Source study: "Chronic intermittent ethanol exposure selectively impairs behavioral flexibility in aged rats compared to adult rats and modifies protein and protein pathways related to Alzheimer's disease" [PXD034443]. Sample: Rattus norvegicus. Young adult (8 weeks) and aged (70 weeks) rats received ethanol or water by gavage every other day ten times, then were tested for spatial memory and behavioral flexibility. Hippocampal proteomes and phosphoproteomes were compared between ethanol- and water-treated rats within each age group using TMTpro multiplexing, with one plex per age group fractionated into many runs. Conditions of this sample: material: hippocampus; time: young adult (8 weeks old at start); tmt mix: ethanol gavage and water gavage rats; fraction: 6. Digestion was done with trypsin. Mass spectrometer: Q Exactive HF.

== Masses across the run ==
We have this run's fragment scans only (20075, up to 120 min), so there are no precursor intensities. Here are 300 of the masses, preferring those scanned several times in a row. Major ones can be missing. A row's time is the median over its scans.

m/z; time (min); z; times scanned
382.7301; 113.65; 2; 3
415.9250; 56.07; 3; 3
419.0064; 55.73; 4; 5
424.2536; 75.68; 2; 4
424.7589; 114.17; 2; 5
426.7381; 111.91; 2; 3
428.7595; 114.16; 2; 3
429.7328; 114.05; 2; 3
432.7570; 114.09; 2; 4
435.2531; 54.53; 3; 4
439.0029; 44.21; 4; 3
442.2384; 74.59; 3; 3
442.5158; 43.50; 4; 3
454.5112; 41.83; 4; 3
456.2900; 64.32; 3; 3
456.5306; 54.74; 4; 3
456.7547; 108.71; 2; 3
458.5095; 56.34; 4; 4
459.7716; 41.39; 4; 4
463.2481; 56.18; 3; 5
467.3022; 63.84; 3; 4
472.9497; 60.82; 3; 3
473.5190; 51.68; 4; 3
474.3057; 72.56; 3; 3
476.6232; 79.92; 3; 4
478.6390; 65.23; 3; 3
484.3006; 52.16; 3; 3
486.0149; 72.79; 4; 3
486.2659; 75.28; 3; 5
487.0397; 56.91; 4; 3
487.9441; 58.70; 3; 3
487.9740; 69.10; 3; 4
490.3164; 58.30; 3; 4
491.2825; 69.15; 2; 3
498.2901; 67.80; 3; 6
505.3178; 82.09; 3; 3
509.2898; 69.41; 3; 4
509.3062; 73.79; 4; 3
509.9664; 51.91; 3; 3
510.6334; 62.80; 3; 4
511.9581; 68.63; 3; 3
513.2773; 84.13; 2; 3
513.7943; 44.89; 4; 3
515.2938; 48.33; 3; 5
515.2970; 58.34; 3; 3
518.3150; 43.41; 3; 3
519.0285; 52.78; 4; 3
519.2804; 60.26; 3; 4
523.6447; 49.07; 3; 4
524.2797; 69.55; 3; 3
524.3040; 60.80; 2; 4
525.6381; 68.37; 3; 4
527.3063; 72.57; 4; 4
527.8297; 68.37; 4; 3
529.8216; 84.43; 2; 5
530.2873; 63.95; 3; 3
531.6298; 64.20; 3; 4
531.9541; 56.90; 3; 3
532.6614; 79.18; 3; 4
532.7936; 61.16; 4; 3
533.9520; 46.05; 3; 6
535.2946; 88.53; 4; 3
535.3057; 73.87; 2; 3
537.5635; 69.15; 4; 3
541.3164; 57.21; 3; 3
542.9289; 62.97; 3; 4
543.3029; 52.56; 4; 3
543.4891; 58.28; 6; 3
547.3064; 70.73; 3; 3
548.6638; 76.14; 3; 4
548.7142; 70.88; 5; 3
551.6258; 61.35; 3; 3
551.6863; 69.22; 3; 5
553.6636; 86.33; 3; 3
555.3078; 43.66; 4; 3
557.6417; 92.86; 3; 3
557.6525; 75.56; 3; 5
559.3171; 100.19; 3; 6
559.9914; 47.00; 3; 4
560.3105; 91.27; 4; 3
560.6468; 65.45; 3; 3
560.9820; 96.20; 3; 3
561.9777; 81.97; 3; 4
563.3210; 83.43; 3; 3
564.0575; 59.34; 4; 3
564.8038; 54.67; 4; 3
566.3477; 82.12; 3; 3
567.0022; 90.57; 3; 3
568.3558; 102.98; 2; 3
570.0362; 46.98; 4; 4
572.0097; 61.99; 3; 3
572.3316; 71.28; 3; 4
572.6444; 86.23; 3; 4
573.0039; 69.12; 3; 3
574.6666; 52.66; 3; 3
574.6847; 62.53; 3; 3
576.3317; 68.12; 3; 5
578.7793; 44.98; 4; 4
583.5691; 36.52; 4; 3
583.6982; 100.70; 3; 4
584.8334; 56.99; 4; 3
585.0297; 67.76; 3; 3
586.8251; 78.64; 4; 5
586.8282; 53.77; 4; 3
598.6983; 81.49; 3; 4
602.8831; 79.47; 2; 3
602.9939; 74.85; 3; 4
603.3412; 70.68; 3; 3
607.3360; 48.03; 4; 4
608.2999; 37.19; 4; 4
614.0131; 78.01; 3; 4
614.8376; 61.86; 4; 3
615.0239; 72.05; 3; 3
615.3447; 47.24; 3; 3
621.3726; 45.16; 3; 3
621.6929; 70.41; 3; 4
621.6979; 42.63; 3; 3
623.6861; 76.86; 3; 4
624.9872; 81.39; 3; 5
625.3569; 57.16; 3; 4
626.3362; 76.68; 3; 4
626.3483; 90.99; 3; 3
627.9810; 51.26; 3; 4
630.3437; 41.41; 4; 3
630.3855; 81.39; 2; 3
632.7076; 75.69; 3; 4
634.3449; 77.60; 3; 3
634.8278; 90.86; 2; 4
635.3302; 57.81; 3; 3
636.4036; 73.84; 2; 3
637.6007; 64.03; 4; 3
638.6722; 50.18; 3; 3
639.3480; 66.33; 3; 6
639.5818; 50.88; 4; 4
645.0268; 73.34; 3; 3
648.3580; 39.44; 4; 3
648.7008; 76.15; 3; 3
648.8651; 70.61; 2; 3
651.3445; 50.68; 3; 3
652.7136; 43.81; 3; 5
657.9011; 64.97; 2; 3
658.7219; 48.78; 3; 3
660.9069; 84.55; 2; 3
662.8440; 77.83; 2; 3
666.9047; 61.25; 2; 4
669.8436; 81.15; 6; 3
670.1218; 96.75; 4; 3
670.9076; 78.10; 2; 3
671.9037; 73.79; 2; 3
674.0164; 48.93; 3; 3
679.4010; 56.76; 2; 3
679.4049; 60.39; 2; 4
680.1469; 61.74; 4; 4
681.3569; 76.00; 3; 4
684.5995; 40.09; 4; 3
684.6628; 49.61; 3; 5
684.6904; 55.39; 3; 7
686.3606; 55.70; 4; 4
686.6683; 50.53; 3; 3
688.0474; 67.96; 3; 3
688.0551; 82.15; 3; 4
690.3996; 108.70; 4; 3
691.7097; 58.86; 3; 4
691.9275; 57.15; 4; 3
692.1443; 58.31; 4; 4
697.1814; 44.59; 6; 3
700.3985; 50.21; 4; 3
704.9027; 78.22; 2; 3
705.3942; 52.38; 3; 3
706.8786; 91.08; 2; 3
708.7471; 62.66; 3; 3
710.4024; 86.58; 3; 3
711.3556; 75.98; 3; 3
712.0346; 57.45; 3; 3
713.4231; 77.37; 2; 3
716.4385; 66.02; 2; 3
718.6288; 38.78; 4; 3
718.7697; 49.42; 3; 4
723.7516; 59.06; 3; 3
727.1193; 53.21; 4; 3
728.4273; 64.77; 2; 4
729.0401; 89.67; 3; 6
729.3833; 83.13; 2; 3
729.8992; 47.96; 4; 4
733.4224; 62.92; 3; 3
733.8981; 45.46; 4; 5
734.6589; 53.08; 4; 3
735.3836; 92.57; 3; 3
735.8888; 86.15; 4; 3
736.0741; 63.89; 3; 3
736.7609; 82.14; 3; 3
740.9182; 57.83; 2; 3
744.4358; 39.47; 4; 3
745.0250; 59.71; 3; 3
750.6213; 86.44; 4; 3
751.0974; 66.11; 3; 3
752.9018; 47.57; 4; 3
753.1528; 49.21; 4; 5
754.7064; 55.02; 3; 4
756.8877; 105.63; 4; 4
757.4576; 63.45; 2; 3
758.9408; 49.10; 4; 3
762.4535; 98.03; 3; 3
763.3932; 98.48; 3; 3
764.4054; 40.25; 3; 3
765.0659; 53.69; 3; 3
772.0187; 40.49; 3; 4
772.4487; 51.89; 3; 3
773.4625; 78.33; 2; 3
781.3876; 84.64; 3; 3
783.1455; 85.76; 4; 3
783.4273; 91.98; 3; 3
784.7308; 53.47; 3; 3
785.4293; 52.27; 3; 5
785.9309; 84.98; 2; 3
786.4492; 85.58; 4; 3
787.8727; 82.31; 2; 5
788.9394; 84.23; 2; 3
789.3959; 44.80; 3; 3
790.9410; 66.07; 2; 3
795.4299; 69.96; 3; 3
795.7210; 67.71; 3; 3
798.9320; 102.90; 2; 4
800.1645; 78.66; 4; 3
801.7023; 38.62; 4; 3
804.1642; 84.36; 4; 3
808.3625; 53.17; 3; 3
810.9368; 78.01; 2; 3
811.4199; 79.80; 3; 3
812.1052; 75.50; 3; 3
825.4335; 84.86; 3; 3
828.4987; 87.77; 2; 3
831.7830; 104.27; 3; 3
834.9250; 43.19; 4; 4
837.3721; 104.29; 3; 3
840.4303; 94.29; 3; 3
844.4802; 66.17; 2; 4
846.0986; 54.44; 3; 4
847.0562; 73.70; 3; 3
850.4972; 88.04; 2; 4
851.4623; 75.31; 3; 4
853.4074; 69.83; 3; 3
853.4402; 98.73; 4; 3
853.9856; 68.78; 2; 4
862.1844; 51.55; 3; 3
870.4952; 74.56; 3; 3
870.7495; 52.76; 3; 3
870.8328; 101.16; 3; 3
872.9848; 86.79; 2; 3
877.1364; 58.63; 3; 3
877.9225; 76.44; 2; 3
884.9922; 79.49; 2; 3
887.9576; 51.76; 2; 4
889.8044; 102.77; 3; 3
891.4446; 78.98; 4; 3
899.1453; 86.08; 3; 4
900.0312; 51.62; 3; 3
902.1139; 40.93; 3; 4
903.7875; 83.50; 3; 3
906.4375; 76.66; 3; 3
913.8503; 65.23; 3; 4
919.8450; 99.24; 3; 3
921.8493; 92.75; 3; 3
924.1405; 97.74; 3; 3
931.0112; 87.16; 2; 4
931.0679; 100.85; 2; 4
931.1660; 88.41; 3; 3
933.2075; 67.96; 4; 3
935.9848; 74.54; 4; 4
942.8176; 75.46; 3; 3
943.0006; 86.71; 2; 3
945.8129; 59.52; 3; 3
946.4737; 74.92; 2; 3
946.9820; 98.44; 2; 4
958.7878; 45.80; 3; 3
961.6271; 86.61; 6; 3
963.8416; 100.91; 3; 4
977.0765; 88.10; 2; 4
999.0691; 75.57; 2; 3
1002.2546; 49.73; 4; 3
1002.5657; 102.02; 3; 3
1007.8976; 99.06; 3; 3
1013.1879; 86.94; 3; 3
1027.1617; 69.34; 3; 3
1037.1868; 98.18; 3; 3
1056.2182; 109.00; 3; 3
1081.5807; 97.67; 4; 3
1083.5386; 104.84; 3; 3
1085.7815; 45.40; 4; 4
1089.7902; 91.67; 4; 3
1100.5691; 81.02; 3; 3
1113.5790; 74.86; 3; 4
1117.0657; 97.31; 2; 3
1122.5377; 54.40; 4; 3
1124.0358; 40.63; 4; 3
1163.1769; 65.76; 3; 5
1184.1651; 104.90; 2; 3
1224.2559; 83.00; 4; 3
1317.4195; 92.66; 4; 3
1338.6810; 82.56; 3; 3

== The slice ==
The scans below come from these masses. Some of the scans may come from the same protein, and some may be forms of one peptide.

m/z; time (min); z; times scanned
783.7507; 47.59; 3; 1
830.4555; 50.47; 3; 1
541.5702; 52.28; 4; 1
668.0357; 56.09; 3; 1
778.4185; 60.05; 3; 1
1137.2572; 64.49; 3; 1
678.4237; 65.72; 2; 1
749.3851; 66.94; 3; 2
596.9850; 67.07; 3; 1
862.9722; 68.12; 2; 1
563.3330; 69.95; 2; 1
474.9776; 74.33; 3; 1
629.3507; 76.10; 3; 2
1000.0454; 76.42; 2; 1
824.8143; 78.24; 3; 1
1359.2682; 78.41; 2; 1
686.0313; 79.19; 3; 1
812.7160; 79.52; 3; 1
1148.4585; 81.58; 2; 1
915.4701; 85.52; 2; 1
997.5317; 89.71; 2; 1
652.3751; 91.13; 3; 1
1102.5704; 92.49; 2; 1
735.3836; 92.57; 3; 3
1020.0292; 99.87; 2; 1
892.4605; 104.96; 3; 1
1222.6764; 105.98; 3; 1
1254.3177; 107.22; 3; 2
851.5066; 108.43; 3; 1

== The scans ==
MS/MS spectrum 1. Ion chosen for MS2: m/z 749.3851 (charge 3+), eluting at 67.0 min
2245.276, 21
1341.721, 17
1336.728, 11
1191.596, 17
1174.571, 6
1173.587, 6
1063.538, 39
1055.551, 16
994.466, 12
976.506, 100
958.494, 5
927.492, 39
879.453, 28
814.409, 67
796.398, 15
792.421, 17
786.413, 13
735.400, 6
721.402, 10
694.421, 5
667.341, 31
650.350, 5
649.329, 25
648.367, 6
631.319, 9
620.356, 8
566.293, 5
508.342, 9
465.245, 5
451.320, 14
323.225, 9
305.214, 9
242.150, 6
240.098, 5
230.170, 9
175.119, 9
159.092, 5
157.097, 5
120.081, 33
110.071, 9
Fragment ions: 976.506 -> y10, 814.409 -> b4, 1063.538 -> y11, 927.492 -> b5, 120.081 -> imm(F), 667.341 -> b3, 879.453 -> y9, 649.329 -> b3-H2O, 1191.596 -> y12, 792.421 -> y8, 1055.551 -> b6, 796.398 -> b4-H2O, 786.413 -> a4, 305.214 -> cleaved tag, 175.119 -> y1, 1174.571 -> y12-NH3, 242.150 -> internal-LQ, 1173.587 -> y12-H2O, 735.400 -> y7, 648.367 -> y6, 566.293 -> b2, 465.245 -> b1, 958.494 -> y10-H2O
Peptide candidates:
- (+304.21)-C(+57.02)TTFLQQSPSGSSATTLR | high

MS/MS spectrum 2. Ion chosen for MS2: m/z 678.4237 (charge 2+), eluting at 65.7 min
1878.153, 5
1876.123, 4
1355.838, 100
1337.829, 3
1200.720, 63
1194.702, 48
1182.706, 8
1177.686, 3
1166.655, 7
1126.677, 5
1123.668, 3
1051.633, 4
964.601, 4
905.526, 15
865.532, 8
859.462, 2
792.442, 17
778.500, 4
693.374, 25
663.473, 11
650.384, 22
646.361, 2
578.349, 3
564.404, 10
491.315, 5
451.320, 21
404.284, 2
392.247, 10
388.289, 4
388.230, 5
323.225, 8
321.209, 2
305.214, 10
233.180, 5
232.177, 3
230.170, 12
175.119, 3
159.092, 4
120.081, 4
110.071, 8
Fragment ions: 1355.838 -> parent, 693.374 -> b4, 451.320 -> y1, 792.442 -> b5, 905.526 -> b6, 663.473 -> y3, 305.214 -> cleaved tag, 564.404 -> y2, 392.247 -> b1, 865.532 -> y5, 491.315 -> b2, 964.601 -> y6, 778.500 -> y4, 578.349 -> b3
Peptide candidates:
- (+304.21)-SVSDVLK(+304.21) | high

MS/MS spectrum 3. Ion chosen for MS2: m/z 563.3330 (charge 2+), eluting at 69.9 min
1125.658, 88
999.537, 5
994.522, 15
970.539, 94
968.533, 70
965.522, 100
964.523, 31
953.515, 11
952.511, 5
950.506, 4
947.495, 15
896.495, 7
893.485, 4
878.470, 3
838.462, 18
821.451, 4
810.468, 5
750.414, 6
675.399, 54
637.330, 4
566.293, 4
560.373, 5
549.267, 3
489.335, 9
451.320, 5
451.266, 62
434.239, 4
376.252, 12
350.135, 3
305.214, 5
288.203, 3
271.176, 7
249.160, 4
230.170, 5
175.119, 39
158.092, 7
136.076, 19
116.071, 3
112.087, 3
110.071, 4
Fragment ions: 1125.658 -> parent, 451.266 -> y3, 675.399 -> b4, 175.119 -> y1, 136.076 -> imm(Y), 838.462 -> b5, 376.252 -> b1, 489.335 -> b2, 271.176 -> y2-NH3, 158.092 -> y1-NH3, 750.414 -> y6, 560.373 -> b3, 810.468 -> a5, 305.214 -> cleaved tag, 434.239 -> y3-NH3, 637.330 -> y5, 566.293 -> y4, 288.203 -> y2, 112.087 -> imm(R-NH3), 549.267 -> y4-NH3, 350.135 -> internal-ADY
Peptide candidates:
- (+304.21)-AIADYLR | low
- (+304.21)-ALADYIR | low
Leucine and isoleucine cannot be told apart here.

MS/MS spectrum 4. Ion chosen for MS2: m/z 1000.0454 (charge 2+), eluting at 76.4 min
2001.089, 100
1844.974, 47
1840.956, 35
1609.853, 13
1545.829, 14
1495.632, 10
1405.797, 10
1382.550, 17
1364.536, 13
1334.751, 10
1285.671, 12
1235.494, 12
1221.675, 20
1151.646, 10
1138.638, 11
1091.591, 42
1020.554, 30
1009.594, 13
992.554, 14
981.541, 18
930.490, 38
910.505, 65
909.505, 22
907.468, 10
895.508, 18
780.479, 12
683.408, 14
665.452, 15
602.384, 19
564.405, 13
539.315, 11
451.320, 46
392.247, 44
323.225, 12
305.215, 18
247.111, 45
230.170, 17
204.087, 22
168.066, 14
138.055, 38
Fragment ions: 451.320 -> y1, 392.247 -> b1, 909.505 -> y5, 602.384 -> b3, 305.215 -> cleaved tag, 683.408 -> y3
Peptide candidates:
- (+304.21)-SPISC(+57.02)GLAPETMK(+304.21) | fairly high

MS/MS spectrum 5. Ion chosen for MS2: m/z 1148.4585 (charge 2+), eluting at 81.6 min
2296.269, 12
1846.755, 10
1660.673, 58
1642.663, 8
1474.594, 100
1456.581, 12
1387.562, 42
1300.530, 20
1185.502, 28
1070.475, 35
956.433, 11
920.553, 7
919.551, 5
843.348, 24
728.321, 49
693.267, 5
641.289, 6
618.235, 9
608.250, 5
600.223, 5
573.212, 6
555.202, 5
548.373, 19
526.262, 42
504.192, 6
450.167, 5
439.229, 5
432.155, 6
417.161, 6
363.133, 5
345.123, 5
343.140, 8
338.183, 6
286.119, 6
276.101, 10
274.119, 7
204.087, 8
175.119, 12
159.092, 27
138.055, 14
Fragment ions: 1474.594 -> y13, 1660.673 -> y14, 728.321 -> y6, 526.262 -> y4, 1387.562 -> y12, 1070.475 -> y9, 1185.502 -> y10, 159.092 -> imm(W), 843.348 -> y7, 1300.530 -> y11, 175.119 -> y1, 1456.581 -> y13-H2O, 956.433 -> y8, 1846.755 -> y15, 276.101 -> b3, 618.235 -> b6-H2O, 1642.663 -> y14-H2O, 274.119 -> internal-SW, 338.183 -> y2, 432.155 -> b5-H2O, 641.289 -> y5, 363.133 -> b4, 450.167 -> b5, 439.229 -> y3, 345.123 -> b4-H2O
Peptide candidates:
- SGMSSWWSSDDNLDSDSTYR | high

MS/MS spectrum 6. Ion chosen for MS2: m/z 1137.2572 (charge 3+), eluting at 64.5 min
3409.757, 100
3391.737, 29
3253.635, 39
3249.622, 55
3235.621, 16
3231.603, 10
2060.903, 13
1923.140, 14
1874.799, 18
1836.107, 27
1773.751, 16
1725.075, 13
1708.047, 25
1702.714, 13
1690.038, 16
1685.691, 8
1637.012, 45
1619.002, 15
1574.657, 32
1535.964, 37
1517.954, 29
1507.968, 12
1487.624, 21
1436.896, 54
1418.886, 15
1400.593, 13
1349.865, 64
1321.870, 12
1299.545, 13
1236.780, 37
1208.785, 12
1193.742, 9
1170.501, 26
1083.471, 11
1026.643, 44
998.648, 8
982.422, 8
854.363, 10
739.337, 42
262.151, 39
Fragment ions: 3409.757 -> parent, 1349.865 -> b7, 1436.896 -> b8, 1637.012 -> b10, 1026.643 -> b4, 739.337 -> y6, 262.151 -> y2, 1535.964 -> b9, 1236.780 -> b6, 1574.657 -> y14, 1517.954 -> b9-H2O, 1836.107 -> b12, 1170.501 -> y10, 1708.047 -> b11, 1487.624 -> y13, 1874.799 -> y17, 3235.621 -> b25, 1690.038 -> b11-H2O, 1773.751 -> y16, 1619.002 -> b10-H2O, 1418.886 -> b8-H2O, 1923.140 -> b13, 1400.593 -> y12, 1299.545 -> y11, 2060.903 -> y19, 1702.714 -> y15, 1507.968 -> a9, 1208.785 -> a6, 1321.870 -> a7, 1083.471 -> y9, 854.363 -> y7, 1685.691 -> y15-NH3, 982.422 -> y8, 998.648 -> a4
Peptide candidates:
- (+304.21)-TTSK(+304.21)PLISVTAQSSTESTQDAYQDSR | high

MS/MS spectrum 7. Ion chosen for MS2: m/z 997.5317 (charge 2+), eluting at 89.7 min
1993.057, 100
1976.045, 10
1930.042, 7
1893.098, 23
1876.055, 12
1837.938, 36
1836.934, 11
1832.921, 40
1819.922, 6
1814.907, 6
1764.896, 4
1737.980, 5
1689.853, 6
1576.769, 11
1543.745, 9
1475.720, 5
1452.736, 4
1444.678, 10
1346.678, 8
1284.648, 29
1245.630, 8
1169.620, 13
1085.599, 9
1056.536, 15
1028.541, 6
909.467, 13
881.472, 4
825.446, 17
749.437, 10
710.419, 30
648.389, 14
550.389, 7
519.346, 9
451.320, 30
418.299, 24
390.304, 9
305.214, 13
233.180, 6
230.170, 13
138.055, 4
Fragment ions: 451.320 -> y1, 710.419 -> y3, 1284.648 -> b8, 418.299 -> b1, 825.446 -> y4, 1056.536 -> b6, 648.389 -> b3, 305.214 -> cleaved tag, 1169.620 -> b7, 909.467 -> b5, 1576.769 -> y10, 1444.678 -> b9, 749.437 -> b4, 1085.599 -> y6, 390.304 -> a1, 519.346 -> b2, 1543.745 -> b10, 1245.630 -> y7, 1346.678 -> y8, 550.389 -> y2, 1028.541 -> a6, 1475.720 -> y9, 881.472 -> a5
Peptide candidates:
- (+304.21)-LTETC(+57.02)FLDC(+57.02)VK(+304.21) | high

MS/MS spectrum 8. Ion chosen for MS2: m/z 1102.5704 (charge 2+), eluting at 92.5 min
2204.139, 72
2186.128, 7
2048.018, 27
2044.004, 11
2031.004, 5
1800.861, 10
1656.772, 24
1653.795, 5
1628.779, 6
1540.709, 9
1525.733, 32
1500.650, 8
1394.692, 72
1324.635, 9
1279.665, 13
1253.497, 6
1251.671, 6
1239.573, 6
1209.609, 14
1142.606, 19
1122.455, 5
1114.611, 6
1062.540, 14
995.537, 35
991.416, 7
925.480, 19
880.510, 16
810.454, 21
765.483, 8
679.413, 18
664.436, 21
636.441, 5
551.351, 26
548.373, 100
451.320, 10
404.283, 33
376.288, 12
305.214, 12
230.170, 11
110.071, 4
Fragment ions: 548.373 -> y2, 1394.692 -> b9, 2204.139 -> parent, 995.537 -> b6, 404.283 -> b1, 1525.733 -> b10, 551.351 -> b2, 1656.772 -> b11, 810.454 -> y4, 664.436 -> b3, 925.480 -> y5, 1142.606 -> b7, 679.413 -> y3, 880.510 -> b5, 1062.540 -> y6, 1209.609 -> y7, 1279.665 -> b8, 376.288 -> a1, 305.214 -> cleaved tag, 451.320 -> y1, 1800.861 -> y12, 1540.709 -> y10, 1324.635 -> y8, 765.483 -> b4, 1628.779 -> a11, 1114.611 -> a7, 1251.671 -> a8, 1653.795 -> y11, 636.441 -> a3, 110.071 -> imm(H)
Peptide candidates:
- (+304.21)-VFITDDFHDMMPK(+304.21) | high

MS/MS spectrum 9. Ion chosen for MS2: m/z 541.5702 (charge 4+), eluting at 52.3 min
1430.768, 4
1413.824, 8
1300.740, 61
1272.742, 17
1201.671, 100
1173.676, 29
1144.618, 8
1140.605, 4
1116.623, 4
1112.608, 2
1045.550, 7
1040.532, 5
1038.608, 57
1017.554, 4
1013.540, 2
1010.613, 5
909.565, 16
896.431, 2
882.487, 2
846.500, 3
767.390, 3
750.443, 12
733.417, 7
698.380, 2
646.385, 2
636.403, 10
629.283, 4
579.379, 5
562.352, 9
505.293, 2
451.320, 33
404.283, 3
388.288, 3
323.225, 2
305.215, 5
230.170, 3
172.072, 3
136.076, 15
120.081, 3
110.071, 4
Fragment ions: 1201.671 -> b5, 1300.740 -> b6, 1038.608 -> b4, 451.320 -> y1, 1173.676 -> a5, 1272.742 -> a6, 909.565 -> b3, 136.076 -> imm(Y), 750.443 -> y4, 636.403 -> y3, 562.352 -> y2-NH3, 1413.824 -> b7, 733.417 -> y4-NH3, 1010.613 -> a4, 305.215 -> cleaved tag, 579.379 -> y2, 846.500 -> y5-NH3, 172.072 -> internal-NG
Peptide candidates:
- (+304.21)-K(+304.21)GDEYVINGQK(+304.21) | high

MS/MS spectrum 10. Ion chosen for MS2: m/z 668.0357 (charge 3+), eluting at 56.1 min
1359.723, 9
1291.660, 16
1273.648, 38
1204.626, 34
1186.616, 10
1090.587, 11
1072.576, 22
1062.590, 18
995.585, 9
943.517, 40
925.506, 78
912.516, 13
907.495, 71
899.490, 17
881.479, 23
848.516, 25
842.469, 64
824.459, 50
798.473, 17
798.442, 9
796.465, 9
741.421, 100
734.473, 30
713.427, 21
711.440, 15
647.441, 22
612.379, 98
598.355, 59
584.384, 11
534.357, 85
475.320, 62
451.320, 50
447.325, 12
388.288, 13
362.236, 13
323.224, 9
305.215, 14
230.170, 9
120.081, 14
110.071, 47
Fragment ions: 741.421 -> b4, 612.379 -> b3, 534.357 -> y2-CH4SO, 925.506 -> b6-H2O, 842.469 -> b5, 475.320 -> b2, 598.355 -> y2, 824.459 -> b5-H2O, 451.320 -> y1, 110.071 -> imm(H), 943.517 -> b6, 1273.648 -> b9-H2O, 1204.626 -> b8, 734.473 -> y4-CH4SO, 848.516 -> y5-CH4SO, 647.441 -> y3-CH4SO, 1072.576 -> b7-H2O, 713.427 -> a4, 1062.590 -> a7, 798.473 -> y4, 1291.660 -> b9, 711.440 -> y3, 120.081 -> imm(F), 305.215 -> cleaved tag, 362.236 -> b1, 912.516 -> y5, 447.325 -> a2, 1090.587 -> b7, 584.384 -> a3, 1186.616 -> b8-H2O, 995.585 -> y6-CH4SO
Peptide candidates:
- (+304.21)-GIHETTFNSIM(+15.99)K(+304.21) | high

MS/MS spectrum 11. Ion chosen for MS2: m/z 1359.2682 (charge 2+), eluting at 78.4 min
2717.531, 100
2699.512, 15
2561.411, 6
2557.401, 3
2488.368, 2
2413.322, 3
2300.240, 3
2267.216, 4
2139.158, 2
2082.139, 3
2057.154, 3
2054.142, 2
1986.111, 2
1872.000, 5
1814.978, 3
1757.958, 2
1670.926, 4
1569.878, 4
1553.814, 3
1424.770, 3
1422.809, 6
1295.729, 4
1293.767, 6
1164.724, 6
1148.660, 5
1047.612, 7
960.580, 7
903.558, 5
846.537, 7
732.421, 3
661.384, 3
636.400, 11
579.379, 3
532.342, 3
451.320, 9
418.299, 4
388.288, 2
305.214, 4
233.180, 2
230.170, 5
Fragment ions: 2717.531 -> parent, 636.400 -> y3, 451.320 -> y1, 960.580 -> y7, 846.537 -> y5, 1047.612 -> y8, 1164.724 -> b5, 1422.809 -> b7, 1293.767 -> b6, 903.558 -> y6, 1872.000 -> b12, 1148.660 -> y9, 418.299 -> b1, 1569.878 -> b8, 1295.729 -> y10, 2267.216 -> b16, 1670.926 -> b9, 305.214 -> cleaved tag, 1553.814 -> y12, 661.384 -> b3, 1424.770 -> y11, 2300.240 -> y16, 2082.139 -> b14, 2057.154 -> y14, 732.421 -> b4, 579.379 -> y2, 1814.978 -> b11, 532.342 -> b2, 1757.958 -> b10, 1986.111 -> y13, 2139.158 -> b15, 2054.142 -> a14
Peptide candidates:
- (+304.21)-LNEAK(+304.21)EEFTSGGPLGQK(+304.21) | high

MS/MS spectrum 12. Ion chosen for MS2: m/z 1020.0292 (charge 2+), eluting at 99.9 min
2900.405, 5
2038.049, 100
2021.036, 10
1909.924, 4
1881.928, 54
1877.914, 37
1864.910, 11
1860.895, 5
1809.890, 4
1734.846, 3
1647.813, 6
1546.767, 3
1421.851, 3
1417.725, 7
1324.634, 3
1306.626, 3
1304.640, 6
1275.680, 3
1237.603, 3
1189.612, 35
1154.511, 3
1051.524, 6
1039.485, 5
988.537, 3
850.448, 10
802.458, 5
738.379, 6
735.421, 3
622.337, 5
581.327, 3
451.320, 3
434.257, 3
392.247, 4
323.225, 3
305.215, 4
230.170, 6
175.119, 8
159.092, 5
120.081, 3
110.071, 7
Fragment ions: 1189.612 -> y9, 850.448 -> b5, 175.119 -> y1, 1417.725 -> y11, 1304.640 -> y10, 1051.524 -> b7, 1647.813 -> y13, 159.092 -> imm(W), 622.337 -> b3, 802.458 -> y6, 392.247 -> b1, 305.215 -> cleaved tag, 1546.767 -> y12, 1324.634 -> b9, 988.537 -> y7, 1306.626 -> b9-H2O, 1237.603 -> b8, 735.421 -> b4
Peptide candidates:
- (+304.21)-STELDSNWSWLQLR | high

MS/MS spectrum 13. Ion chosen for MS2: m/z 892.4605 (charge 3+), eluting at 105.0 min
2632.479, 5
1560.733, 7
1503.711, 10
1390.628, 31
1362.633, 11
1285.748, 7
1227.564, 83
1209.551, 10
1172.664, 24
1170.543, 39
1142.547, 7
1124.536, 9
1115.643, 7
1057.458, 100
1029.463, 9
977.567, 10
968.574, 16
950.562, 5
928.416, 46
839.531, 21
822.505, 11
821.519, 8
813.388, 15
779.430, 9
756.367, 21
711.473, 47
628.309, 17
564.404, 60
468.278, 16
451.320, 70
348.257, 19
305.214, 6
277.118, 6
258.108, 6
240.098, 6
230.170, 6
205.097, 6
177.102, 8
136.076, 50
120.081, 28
Fragment ions: 1057.458 -> b6, 1227.564 -> b8, 451.320 -> y1, 564.404 -> y2, 136.076 -> imm(Y), 711.473 -> y3, 928.416 -> b5, 1170.543 -> b7, 1390.628 -> b9, 120.081 -> imm(F), 1172.664 -> y7, 756.367 -> b3, 839.531 -> y4, 628.309 -> b2, 968.574 -> y5, 468.278 -> b1, 813.388 -> b4, 822.505 -> y4-NH3, 1362.633 -> a9, 1209.551 -> b8-H2O, 1503.711 -> b10, 1029.463 -> a6, 177.102 -> internal-GF-CO, 821.519 -> y4-H2O, 1560.733 -> b11, 1142.547 -> a7, 1285.748 -> y8, 1115.643 -> y6, 258.108 -> internal-EQ, 205.097 -> internal-GF, 305.214 -> cleaved tag, 240.098 -> internal-EQ-H2O, 277.118 -> internal-FE, 950.562 -> y5-H2O
Peptide candidates:
- (+304.21)-YC(+57.02)QGDEIGYLGFEQFLK(+304.21) | high

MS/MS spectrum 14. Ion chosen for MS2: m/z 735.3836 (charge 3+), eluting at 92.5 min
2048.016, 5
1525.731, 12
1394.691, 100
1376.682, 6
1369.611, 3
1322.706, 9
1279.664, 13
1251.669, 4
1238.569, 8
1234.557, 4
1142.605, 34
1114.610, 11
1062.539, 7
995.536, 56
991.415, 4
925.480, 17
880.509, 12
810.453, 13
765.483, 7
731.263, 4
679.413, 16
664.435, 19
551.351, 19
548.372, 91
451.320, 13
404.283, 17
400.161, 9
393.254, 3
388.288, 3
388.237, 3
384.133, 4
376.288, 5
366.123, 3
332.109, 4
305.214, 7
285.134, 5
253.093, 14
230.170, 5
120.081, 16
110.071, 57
Same neutral mass as scan 8, in a different charge state and at about the same time. Shared peaks include scan 8's b9, b10, y1, y2, y3, y4, y5 and y6.
Fragment ions: 1394.691 -> b9, 548.372 -> y2, 110.071 -> imm(H), 995.536 -> b6, 1142.605 -> b7, 664.435 -> b3, 551.351 -> b2, 404.283 -> b1, 925.480 -> y5, 679.413 -> y3, 120.081 -> imm(F), 253.093 -> internal-HD, 451.320 -> y1, 1279.664 -> b8, 810.453 -> y4, 1525.731 -> b10, 880.509 -> b5, 1114.610 -> a7, 400.161 -> internal-DFH, 765.483 -> b4, 1062.539 -> y6, 305.214 -> cleaved tag, 1376.682 -> b9-H2O, 285.134 -> internal-FH, 376.288 -> a1, 384.133 -> internal-HDM, 1251.669 -> a8, 332.109 -> internal-TDD
Peptide candidates:
- (+304.21)-VFITDDFHDMMPK(+304.21) | high

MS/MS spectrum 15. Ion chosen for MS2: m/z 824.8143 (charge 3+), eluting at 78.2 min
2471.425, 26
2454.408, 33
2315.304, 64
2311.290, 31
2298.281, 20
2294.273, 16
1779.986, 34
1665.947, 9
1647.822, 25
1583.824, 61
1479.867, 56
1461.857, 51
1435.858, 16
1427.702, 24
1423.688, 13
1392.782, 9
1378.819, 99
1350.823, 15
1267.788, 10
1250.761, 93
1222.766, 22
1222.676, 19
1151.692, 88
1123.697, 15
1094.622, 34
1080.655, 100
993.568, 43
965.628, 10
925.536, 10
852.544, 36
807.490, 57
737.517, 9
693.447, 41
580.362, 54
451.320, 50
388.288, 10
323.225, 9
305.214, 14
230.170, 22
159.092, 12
Fragment ions: 1080.655 -> b4, 1378.819 -> b7, 1250.761 -> b6, 1151.692 -> b5, 807.490 -> y4, 1479.867 -> b8, 580.362 -> y2, 1461.857 -> b8-H2O, 451.320 -> y1, 993.568 -> y5, 693.447 -> y3, 852.544 -> b2, 1094.622 -> y6, 1779.986 -> b10, 1222.766 -> a6, 1222.676 -> y7, 1350.823 -> a7, 1123.697 -> a5, 305.214 -> cleaved tag, 159.092 -> imm(W), 965.628 -> b3, 737.517 -> b1, 1392.782 -> y9, 1665.947 -> b9
Peptide candidates:
- (+304.21)-K(+304.21)DIDAVQTWNLEK(+304.21) | high

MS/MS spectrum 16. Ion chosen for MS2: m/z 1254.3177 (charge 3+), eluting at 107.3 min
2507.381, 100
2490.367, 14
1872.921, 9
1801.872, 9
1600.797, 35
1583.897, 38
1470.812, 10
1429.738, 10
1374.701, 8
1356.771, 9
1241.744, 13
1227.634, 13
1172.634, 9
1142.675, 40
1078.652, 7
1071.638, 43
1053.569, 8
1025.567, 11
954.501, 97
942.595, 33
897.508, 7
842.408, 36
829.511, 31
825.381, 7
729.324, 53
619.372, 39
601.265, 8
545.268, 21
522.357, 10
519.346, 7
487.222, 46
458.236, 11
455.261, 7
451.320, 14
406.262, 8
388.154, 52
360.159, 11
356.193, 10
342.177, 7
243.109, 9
Fragment ions: 954.501 -> y9, 1071.638 -> b8, 1142.675 -> b9, 619.372 -> b4, 1583.897 -> b13, 1600.797 -> y15, 942.595 -> b7, 829.511 -> b6, 545.268 -> y5, 1227.634 -> y12, 1241.744 -> b10, 458.236 -> y4, 1470.812 -> b12, 1356.771 -> b11, 1801.872 -> y17, 1872.921 -> y18, 1374.701 -> y13, 1053.569 -> y10
Peptide candidates:
- (+304.21)-AATAPLLEAVDNLSAFASNPEFSSVPAQISPEGR | high

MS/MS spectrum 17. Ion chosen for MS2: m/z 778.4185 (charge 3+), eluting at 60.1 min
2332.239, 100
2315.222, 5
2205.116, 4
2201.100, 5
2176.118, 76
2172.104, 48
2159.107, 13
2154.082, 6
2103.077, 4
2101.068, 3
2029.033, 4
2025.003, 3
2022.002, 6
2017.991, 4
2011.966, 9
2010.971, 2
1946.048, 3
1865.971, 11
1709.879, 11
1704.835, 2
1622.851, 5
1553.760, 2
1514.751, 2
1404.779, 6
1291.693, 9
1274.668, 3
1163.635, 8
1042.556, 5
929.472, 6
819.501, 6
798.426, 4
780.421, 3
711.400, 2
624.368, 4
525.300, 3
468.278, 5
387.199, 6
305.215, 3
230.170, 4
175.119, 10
Fragment ions: 1709.879 -> y12, 1865.971 -> y14, 175.119 -> y1, 1291.693 -> y8, 1163.635 -> y7, 929.472 -> b6, 819.501 -> y4, 387.199 -> y3, 1404.779 -> y9, 1042.556 -> b7, 468.278 -> b1, 1622.851 -> y11, 798.426 -> b5, 624.368 -> b3, 525.300 -> b2, 305.215 -> cleaved tag, 1274.668 -> y8-NH3, 780.421 -> b5-H2O, 1514.751 -> b11, 711.400 -> b4
Peptide candidates:
- (+304.21)-YGVSSMIQSQEK(+304.21)PDR | high

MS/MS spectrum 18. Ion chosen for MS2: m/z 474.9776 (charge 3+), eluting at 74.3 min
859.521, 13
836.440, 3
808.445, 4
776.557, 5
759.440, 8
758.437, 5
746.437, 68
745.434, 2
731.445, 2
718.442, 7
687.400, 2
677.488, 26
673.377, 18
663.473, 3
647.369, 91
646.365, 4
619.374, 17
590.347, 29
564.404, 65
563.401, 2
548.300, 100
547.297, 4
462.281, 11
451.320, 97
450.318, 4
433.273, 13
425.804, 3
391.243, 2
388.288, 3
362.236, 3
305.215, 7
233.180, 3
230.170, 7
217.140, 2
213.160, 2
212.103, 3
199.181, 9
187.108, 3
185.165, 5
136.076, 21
Fragment ions: 548.300 -> b2, 451.320 -> y1, 647.369 -> b3, 746.437 -> b4, 564.404 -> y2, 677.488 -> y3, 619.374 -> a3, 859.521 -> b5, 433.273 -> b1, 718.442 -> a4, 305.215 -> cleaved tag, 185.165 -> internal-VL-CO, 776.557 -> y4, 213.160 -> internal-VL
Peptide candidates:
- (+304.21)-QDVVLIK(+304.21) | high

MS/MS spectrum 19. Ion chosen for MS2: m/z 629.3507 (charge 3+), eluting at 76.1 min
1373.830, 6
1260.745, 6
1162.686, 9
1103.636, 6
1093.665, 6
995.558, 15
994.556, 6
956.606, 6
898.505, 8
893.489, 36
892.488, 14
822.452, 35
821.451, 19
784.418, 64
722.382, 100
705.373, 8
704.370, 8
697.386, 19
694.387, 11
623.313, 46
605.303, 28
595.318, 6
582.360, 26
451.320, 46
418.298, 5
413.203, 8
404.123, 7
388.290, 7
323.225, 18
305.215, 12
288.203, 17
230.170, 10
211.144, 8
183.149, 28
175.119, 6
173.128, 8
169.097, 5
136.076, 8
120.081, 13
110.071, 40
Fragment ions: 722.382 -> b4, 784.418 -> y4, 623.313 -> b3, 451.320 -> y1, 183.149 -> internal-PI-CO, 605.303 -> b3-H2O, 582.360 -> y2, 697.386 -> y3, 821.451 -> b5, 892.488 -> b6, 305.215 -> cleaved tag, 694.387 -> a4, 211.144 -> internal-PI, 704.370 -> b4-H2O, 413.203 -> internal-PISD, 595.318 -> a3, 994.556 -> y6, 169.097 -> internal-AP
Peptide candidates:
- (+304.21)-C(+57.02)GTVVAPISDMK(+304.21) | high

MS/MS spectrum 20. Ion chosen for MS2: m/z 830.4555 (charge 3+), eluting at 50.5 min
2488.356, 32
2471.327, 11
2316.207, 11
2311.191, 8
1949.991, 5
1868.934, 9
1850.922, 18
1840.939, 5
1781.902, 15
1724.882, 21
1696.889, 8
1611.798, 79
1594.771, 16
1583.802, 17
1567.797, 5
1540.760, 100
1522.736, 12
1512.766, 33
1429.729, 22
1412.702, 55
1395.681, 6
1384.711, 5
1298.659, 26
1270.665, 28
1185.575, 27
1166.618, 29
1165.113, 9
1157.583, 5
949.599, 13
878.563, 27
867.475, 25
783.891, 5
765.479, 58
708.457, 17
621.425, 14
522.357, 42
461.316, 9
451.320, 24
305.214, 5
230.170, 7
Fragment ions: 1540.760 -> b11, 1611.798 -> b12, 765.479 -> y5, 1412.702 -> b10, 522.357 -> y2, 1512.766 -> a11, 1270.665 -> a9, 1185.575 -> b8, 878.563 -> y6, 1298.659 -> b9, 867.475 -> b5, 451.320 -> y1, 1724.882 -> b13, 1850.922 -> b15-H2O, 708.457 -> y4, 1583.802 -> a12, 1594.771 -> b12-NH3, 1781.902 -> b14, 621.425 -> y3, 949.599 -> y7, 1868.934 -> b15, 461.316 -> b1, 1696.889 -> a13, 1395.681 -> b10-NH3, 1949.991 -> b16-H2O, 1384.711 -> a10, 305.214 -> cleaved tag, 1157.583 -> a8, 1840.939 -> a15
Peptide candidates:
- (+304.21)-RPHGDTC(+57.02)GINQALGSVAK(+304.21) | high

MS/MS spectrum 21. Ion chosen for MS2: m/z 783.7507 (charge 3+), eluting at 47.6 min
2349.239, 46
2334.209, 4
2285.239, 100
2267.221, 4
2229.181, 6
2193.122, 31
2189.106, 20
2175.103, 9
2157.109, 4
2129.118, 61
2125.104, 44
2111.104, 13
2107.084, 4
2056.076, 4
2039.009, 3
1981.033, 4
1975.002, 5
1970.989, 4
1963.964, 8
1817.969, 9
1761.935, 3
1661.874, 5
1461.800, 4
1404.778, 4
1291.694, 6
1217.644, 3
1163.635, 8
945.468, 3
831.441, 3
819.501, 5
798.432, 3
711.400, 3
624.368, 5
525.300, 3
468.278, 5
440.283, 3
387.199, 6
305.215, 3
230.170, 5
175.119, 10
Relative to scan 17, this peptide measures about 16.00 Da heavier. The peaks in common include scan 17's b4, b5, y1, y3, y4, y7, y8 and y9. Shifted by that mass: that scan's b6 to 945.468.
Fragment ions: 2349.239 -> parent, 175.119 -> y1, 1817.969 -> y14-CH4SO, 1163.635 -> y7, 1291.694 -> y8, 387.199 -> y3, 819.501 -> y4, 468.278 -> b1, 1661.874 -> y12-CH4SO, 624.368 -> b3, 2157.109 -> b14-H2O, 1404.778 -> y9, 305.215 -> cleaved tag, 945.468 -> b6, 525.300 -> b2, 440.283 -> a1, 711.400 -> b4, 798.432 -> b5
Peptide candidates:
- (+304.21)-YGVSSM(+15.99)IQSQEK(+304.21)PDR | high

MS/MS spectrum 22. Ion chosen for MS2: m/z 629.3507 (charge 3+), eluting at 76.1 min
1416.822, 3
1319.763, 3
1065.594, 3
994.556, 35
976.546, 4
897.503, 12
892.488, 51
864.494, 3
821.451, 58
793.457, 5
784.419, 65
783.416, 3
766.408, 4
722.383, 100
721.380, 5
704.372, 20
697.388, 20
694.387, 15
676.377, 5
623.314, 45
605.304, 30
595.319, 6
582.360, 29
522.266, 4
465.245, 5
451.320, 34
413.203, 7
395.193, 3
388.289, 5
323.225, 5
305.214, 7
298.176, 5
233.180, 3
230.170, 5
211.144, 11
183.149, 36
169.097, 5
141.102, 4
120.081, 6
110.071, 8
The same precursor as scan 19 and at about the same time. The peaks in common include scan 19's b4, b5, b6, y1, y2, y3, y4 and y6.
Fragment ions: 722.383 -> b4, 784.419 -> y4, 821.451 -> b5, 892.488 -> b6, 623.314 -> b3, 183.149 -> internal-PI-CO, 994.556 -> y6, 451.320 -> y1, 605.304 -> b3-H2O, 582.360 -> y2, 704.372 -> b4-H2O, 697.388 -> y3, 694.387 -> a4, 897.503 -> y5, 211.144 -> internal-PI, 413.203 -> internal-PISD, 305.214 -> cleaved tag, 595.319 -> a3, 298.176 -> internal-PIS, 169.097 -> internal-AP, 793.457 -> a5, 465.245 -> b1, 766.408 -> y4-H2O, 976.546 -> y6-H2O, 141.102 -> internal-AP-CO, 522.266 -> b2, 1065.594 -> y7, 864.494 -> a6
Peptide candidates:
- (+304.21)-C(+57.02)GTVVAPISDMK(+304.21) | high

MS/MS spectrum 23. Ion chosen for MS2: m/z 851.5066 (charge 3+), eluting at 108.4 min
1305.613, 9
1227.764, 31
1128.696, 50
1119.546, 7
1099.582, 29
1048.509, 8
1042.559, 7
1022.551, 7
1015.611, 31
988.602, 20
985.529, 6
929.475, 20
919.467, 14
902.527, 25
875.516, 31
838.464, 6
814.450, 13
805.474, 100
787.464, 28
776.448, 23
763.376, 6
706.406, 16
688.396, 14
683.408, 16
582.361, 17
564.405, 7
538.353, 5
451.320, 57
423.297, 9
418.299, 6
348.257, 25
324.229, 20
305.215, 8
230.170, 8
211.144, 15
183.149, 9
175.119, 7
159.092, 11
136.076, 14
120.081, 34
Fragment ions: 805.474 -> b6, 451.320 -> y1, 1128.696 -> b9, 1015.611 -> b8, 1227.764 -> b10, 1099.582 -> y7, 787.464 -> b6-H2O, 902.527 -> b7, 348.257 -> a1, 324.229 -> internal-PLL, 929.475 -> y5, 582.361 -> y2, 706.406 -> b5, 683.408 -> y3, 211.144 -> internal-PL, 688.396 -> b5-H2O, 814.450 -> y4, 183.149 -> internal-PL-CO, 423.297 -> internal-VPLL, 305.215 -> cleaved tag, 1042.559 -> y6
Peptide candidates:
- (+304.21)-AGATTVPLLVLLGIDMTMK(+304.21) | high

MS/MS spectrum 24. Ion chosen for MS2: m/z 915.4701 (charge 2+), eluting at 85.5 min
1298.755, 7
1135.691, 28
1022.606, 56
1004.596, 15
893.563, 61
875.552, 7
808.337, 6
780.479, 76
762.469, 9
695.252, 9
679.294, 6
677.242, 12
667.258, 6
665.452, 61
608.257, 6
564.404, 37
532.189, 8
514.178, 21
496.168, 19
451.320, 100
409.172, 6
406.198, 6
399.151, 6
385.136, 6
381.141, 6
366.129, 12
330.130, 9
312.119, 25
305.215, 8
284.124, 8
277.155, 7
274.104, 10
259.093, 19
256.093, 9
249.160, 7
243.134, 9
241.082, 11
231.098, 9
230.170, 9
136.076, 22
Fragment ions: 451.320 -> y1, 780.479 -> y4, 893.563 -> y5, 665.452 -> y3, 1022.606 -> y6, 564.404 -> y2, 1135.691 -> y7, 312.119 -> b3-H2O, 136.076 -> imm(Y), 514.178 -> b5-H2O, 259.093 -> b2, 1004.596 -> y6-H2O, 366.129 -> internal-SDY, 677.242 -> b6-H2O, 241.082 -> b2-H2O, 274.104 -> internal-ASD, 695.252 -> b6, 762.469 -> y4-H2O, 243.134 -> internal-LE, 256.093 -> internal-ASD-H2O, 330.130 -> b3, 231.098 -> a2, 532.189 -> b5, 305.215 -> cleaved tag, 1298.755 -> y8, 277.155 -> internal-YL, 249.160 -> internal-YL-CO, 875.552 -> y5-H2O, 399.151 -> b4-H2O, 808.337 -> b7, 406.198 -> internal-YLE, 667.258 -> a6
Peptide candidates:
- EEASDYLELDTIK(+304.21) | high

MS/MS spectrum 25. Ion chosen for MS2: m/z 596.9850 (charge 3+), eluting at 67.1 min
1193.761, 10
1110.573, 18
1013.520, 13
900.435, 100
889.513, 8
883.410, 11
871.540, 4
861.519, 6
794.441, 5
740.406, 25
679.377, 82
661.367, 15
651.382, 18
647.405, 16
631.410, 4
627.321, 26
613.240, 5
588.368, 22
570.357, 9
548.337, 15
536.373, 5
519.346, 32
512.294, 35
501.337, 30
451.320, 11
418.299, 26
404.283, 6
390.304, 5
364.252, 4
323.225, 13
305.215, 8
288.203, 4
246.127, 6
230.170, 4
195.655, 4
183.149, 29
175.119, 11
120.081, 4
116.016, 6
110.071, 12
Fragment ions: 900.435 -> y7, 679.377 -> b3, 512.294 -> y4, 519.346 -> b2, 501.337 -> b2-H2O, 627.321 -> y5, 418.299 -> b1, 740.406 -> y6, 1110.573 -> y9, 651.382 -> a3, 661.367 -> b3-H2O, 1013.520 -> y8, 110.071 -> imm(H), 175.119 -> y1, 883.410 -> y7-NH3, 305.215 -> cleaved tag, 889.513 -> b5, 861.519 -> a5, 390.304 -> a1, 288.203 -> y2
Peptide candidates:
- (+304.21)-ITC(+57.02)PIC(+57.02)IDSHIR | high

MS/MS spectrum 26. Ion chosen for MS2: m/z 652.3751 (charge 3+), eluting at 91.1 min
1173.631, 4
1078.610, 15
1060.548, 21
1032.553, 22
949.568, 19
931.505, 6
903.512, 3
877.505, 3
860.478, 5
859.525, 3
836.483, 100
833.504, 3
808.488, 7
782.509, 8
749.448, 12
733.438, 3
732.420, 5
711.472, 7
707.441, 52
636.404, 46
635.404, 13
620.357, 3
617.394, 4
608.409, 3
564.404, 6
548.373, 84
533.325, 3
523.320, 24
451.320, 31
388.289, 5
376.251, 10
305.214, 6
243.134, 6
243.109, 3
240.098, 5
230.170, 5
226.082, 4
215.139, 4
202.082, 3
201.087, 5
Fragment ions: 836.483 -> b5, 548.373 -> y2, 707.441 -> b4, 636.404 -> b3, 451.320 -> y1, 523.320 -> b2, 949.568 -> b6, 1078.610 -> b7, 635.404 -> y3, 749.448 -> y4, 376.251 -> b1, 808.488 -> a5, 305.214 -> cleaved tag, 243.134 -> internal-EL, 860.478 -> y5-NH3, 201.087 -> internal-AE, 732.420 -> y4-NH3, 215.139 -> internal-EL-CO, 617.394 -> y3-H2O, 608.409 -> a3, 202.082 -> internal-NS, 877.505 -> y5, 243.109 -> internal-QN
Peptide candidates:
- (+304.21)-AFLAELEQNSPK(+304.21) | high

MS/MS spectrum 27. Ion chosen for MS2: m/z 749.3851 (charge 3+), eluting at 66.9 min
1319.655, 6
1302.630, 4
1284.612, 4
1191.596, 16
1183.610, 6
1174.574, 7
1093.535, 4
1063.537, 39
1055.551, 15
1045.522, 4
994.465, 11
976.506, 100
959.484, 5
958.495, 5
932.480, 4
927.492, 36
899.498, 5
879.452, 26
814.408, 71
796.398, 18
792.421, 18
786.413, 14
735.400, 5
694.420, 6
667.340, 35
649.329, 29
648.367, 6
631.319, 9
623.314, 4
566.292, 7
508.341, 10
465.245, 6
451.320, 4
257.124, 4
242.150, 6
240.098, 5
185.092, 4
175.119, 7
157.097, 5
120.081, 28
Same precursor as scan 1 and at about the same time. Shared peaks include that scan's y1, y6, y7, y8, y9, y10, y11 and y12.
Fragment ions: 976.506 -> y10, 814.408 -> b4, 1063.537 -> y11, 927.492 -> b5, 667.340 -> b3, 649.329 -> b3-H2O, 120.081 -> imm(F), 879.452 -> y9, 792.421 -> y8, 796.398 -> b4-H2O, 1191.596 -> y12, 1055.551 -> b6, 786.413 -> a4, 1174.574 -> y12-NH3, 566.292 -> b2, 175.119 -> y1, 648.367 -> y6, 465.245 -> b1, 242.150 -> internal-LQ, 1183.610 -> b7, 1319.655 -> y13, 157.097 -> internal-SP-CO, 958.495 -> y10-H2O, 735.400 -> y7, 899.498 -> a5, 959.484 -> y10-NH3, 257.124 -> internal-QQ, 1045.522 -> y11-H2O, 185.092 -> internal-SP, 1302.630 -> y13-NH3
Peptide candidates:
- (+304.21)-C(+57.02)TTFLQQSPSGSSATTLR | high

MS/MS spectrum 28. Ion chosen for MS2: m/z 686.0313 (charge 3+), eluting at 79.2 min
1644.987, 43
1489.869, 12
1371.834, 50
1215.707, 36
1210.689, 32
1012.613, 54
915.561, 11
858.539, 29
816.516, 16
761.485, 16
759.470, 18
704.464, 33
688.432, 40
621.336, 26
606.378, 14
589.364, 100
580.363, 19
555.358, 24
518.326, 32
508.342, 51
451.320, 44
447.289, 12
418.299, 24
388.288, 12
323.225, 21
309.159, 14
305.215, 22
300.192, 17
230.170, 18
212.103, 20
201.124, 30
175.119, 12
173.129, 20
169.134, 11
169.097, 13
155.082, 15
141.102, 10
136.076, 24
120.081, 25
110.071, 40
Fragment ions: no ion series assigned
Peptide candidates: no confident match

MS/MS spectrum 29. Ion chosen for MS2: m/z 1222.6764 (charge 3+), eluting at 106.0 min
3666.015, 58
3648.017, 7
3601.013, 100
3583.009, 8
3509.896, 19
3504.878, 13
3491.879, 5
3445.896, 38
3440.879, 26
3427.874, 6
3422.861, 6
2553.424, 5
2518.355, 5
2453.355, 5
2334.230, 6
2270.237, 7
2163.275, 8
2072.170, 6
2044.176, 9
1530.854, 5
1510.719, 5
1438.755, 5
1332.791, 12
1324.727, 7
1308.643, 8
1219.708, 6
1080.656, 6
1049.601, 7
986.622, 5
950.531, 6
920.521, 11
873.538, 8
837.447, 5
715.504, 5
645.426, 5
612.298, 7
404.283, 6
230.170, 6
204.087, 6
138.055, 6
Fragment ions: 3666.015 -> parent, 1332.791 -> y12, 2044.176 -> a10, 2163.275 -> y17-CH4SO, 1049.601 -> y9, 2270.237 -> b12-CH4SO, 1324.727 -> b6, 1080.656 -> b4, 2334.230 -> b12, 1219.708 -> y11, 950.531 -> y8, 2072.170 -> b10, 404.283 -> b1, 1530.854 -> y14-CH4SO, 3491.879 -> b23, 2553.424 -> b15-CH4SO, 2518.355 -> b14, 837.447 -> y7
Peptide candidates:
- (+304.21)-VK(+304.21)EDEDDK(+304.21)TVM(+15.99)DLAVVLFETATLR | fairly high

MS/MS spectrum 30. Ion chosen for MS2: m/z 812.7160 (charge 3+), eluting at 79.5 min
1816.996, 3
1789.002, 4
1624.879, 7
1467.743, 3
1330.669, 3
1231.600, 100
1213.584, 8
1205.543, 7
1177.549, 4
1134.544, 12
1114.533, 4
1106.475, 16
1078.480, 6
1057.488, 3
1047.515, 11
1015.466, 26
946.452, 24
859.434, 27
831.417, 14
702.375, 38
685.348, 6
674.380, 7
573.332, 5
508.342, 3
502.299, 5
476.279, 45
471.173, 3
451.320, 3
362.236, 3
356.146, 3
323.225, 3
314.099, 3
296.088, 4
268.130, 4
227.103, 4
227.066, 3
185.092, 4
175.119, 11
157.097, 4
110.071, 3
Fragment ions: 1231.600 -> y11, 476.279 -> b2, 702.375 -> b4, 859.434 -> y7, 946.452 -> b6, 1106.475 -> b7, 831.417 -> b5, 1134.544 -> y10, 175.119 -> y1, 1047.515 -> y9, 1213.584 -> y11-H2O, 1205.543 -> b8, 674.380 -> a4, 1078.480 -> a7, 685.348 -> b4-NH3, 502.299 -> y4, 573.332 -> b3, 1177.549 -> a8, 227.103 -> internal-PE, 185.092 -> internal-PS, 157.097 -> internal-PS-CO, 471.173 -> internal-PEED, 356.146 -> internal-PEE, 362.236 -> b1, 1330.669 -> y12
Peptide candidates:
- (+304.21)-GNPEEDC(+57.02)VPSTSPMEVLDR | high

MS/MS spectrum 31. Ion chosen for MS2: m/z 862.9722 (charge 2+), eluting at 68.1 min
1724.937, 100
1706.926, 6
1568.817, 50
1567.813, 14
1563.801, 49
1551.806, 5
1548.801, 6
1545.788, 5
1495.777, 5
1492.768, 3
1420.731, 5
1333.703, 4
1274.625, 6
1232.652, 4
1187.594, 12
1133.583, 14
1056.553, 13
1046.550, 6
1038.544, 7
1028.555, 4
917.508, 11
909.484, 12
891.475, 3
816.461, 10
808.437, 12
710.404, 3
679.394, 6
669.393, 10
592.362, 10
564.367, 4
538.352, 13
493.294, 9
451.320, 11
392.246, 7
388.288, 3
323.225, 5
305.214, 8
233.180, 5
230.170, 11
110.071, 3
Fragment ions: 1724.937 -> parent, 1133.583 -> y7, 1056.553 -> b7, 538.352 -> y2, 1187.594 -> b8, 909.484 -> b6, 808.437 -> b5, 917.508 -> y5, 451.320 -> y1, 669.393 -> y3, 592.362 -> b3, 816.461 -> y4, 493.294 -> b2, 305.214 -> cleaved tag, 1038.544 -> b7-H2O, 392.246 -> b1, 1274.625 -> b9, 679.394 -> b4, 1046.550 -> y6, 1333.703 -> y9, 1232.652 -> y8, 564.367 -> a3, 1028.555 -> a7, 891.475 -> b6-H2O
Peptide candidates:
- (+304.21)-STVSETFMSK(+304.21) | high

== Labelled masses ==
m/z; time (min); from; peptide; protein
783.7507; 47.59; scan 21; (+304.21)-YGVSSM(+15.99)IQSQEK(+304.21)PDR; Dars1
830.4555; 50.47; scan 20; (+304.21)-RPHGDTC(+57.02)GINQALGSVAK(+304.21); Dgka
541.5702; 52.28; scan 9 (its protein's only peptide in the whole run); (+304.21)-K(+304.21)GDEYVINGQK(+304.21); Acadm (rests on one peptide)
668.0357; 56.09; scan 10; (+304.21)-GIHETTFNSIM(+15.99)K(+304.21); Actb (or a close relative)
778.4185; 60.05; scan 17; (+304.21)-YGVSSMIQSQEK(+304.21)PDR; Dars1
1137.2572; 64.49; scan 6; (+304.21)-TTSK(+304.21)PLISVTAQSSTESTQDAYQDSR; Dlgap2
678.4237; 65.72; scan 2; (+304.21)-SVSDVLK(+304.21); Dgka
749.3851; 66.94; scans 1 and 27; (+304.21)-C(+57.02)TTFLQQSPSGSSATTLR; Macf1
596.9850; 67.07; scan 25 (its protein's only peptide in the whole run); (+304.21)-ITC(+57.02)PIC(+57.02)IDSHIR; Mib2 (rests on one peptide)
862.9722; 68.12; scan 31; (+304.21)-STVSETFMSK(+304.21); Srgap2
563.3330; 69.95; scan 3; (+304.21)-AIADYLR (I or L uncertain); Pafah1b1
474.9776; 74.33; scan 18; (+304.21)-QDVVLIK(+304.21); Macf1
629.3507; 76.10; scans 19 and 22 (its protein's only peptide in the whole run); (+304.21)-C(+57.02)GTVVAPISDMK(+304.21); Dpp10 (rests on one peptide)
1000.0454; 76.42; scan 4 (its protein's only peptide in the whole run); (+304.21)-SPISC(+57.02)GLAPETMK(+304.21); Ppdpf (rests on one peptide)
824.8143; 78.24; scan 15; (+304.21)-K(+304.21)DIDAVQTWNLEK(+304.21); Macf1
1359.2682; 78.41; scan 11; (+304.21)-LNEAK(+304.21)EEFTSGGPLGQK(+304.21); Pafah1b1
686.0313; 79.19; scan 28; unassigned; -
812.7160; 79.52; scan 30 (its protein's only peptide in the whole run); (+304.21)-GNPEEDC(+57.02)VPSTSPMEVLDR; Tsc1 (rests on one peptide)
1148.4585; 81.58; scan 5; SGMSSWWSSDDNLDSDSTYR; Dlgap2
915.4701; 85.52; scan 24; EEASDYLELDTIK(+304.21); Hsp90b1
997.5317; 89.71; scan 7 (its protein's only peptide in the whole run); (+304.21)-LTETC(+57.02)FLDC(+57.02)VK(+304.21); Timm9 (rests on one peptide)
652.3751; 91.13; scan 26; (+304.21)-AFLAELEQNSPK(+304.21); Macf1
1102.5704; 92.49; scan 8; (+304.21)-VFITDDFHDMMPK(+304.21); Hsp90b1
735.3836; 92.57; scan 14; (+304.21)-VFITDDFHDMMPK(+304.21); Hsp90b1
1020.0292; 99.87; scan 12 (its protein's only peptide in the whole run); (+304.21)-STELDSNWSWLQLR; Arfgap2 (rests on one peptide)
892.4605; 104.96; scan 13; (+304.21)-YC(+57.02)QGDEIGYLGFEQFLK(+304.21); Dgka
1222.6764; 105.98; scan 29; (+304.21)-VK(+304.21)EDEDDK(+304.21)TVM(+15.99)DLAVVLFETATLR; Hsp90b1
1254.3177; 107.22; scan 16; (+304.21)-AATAPLLEAVDNLSAFASNPEFSSVPAQISPEGR; Tln1
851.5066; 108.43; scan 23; (+304.21)-AGATTVPLLVLLGIDMTMK(+304.21); Dgka

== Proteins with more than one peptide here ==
- Scans 1, 15, 18, 26 and 27: 4 peptides of Microtubule-actin cross-linking factor 1 (Macf1, D3ZHV2). These scans cover residues 965-977, 1115-1132, 2445-2456 and 4558-4564 of its 5430 residues.
- Scans 2, 13, 20 and 23: 4 peptides of Diacylglycerol kinase alpha (Dgka, P51556). These scans cover residues 26-32, 39-55, 181-199 and 609-626 of its 727 residues.
- Scans 3 and 11: 2 peptides of Platelet-activating factor acetylhydrolase IB subunit alpha (Pafah1b1, P63004). These scans cover residues 14-20 and 72-88 of its 410 residues.
- Scans 5 and 6: 2 peptides of Disks large-associated protein 2 (Dlgap2, P97837). These scans cover residues 294-313 and 624-649 of its 1059 residues.
- Scans 8, 14, 24 and 29: 3 peptides of Endoplasmin (Hsp90b1, Q66HD0). These scans cover residues 253-265, 416-428 and 701-724 of its 804 residues.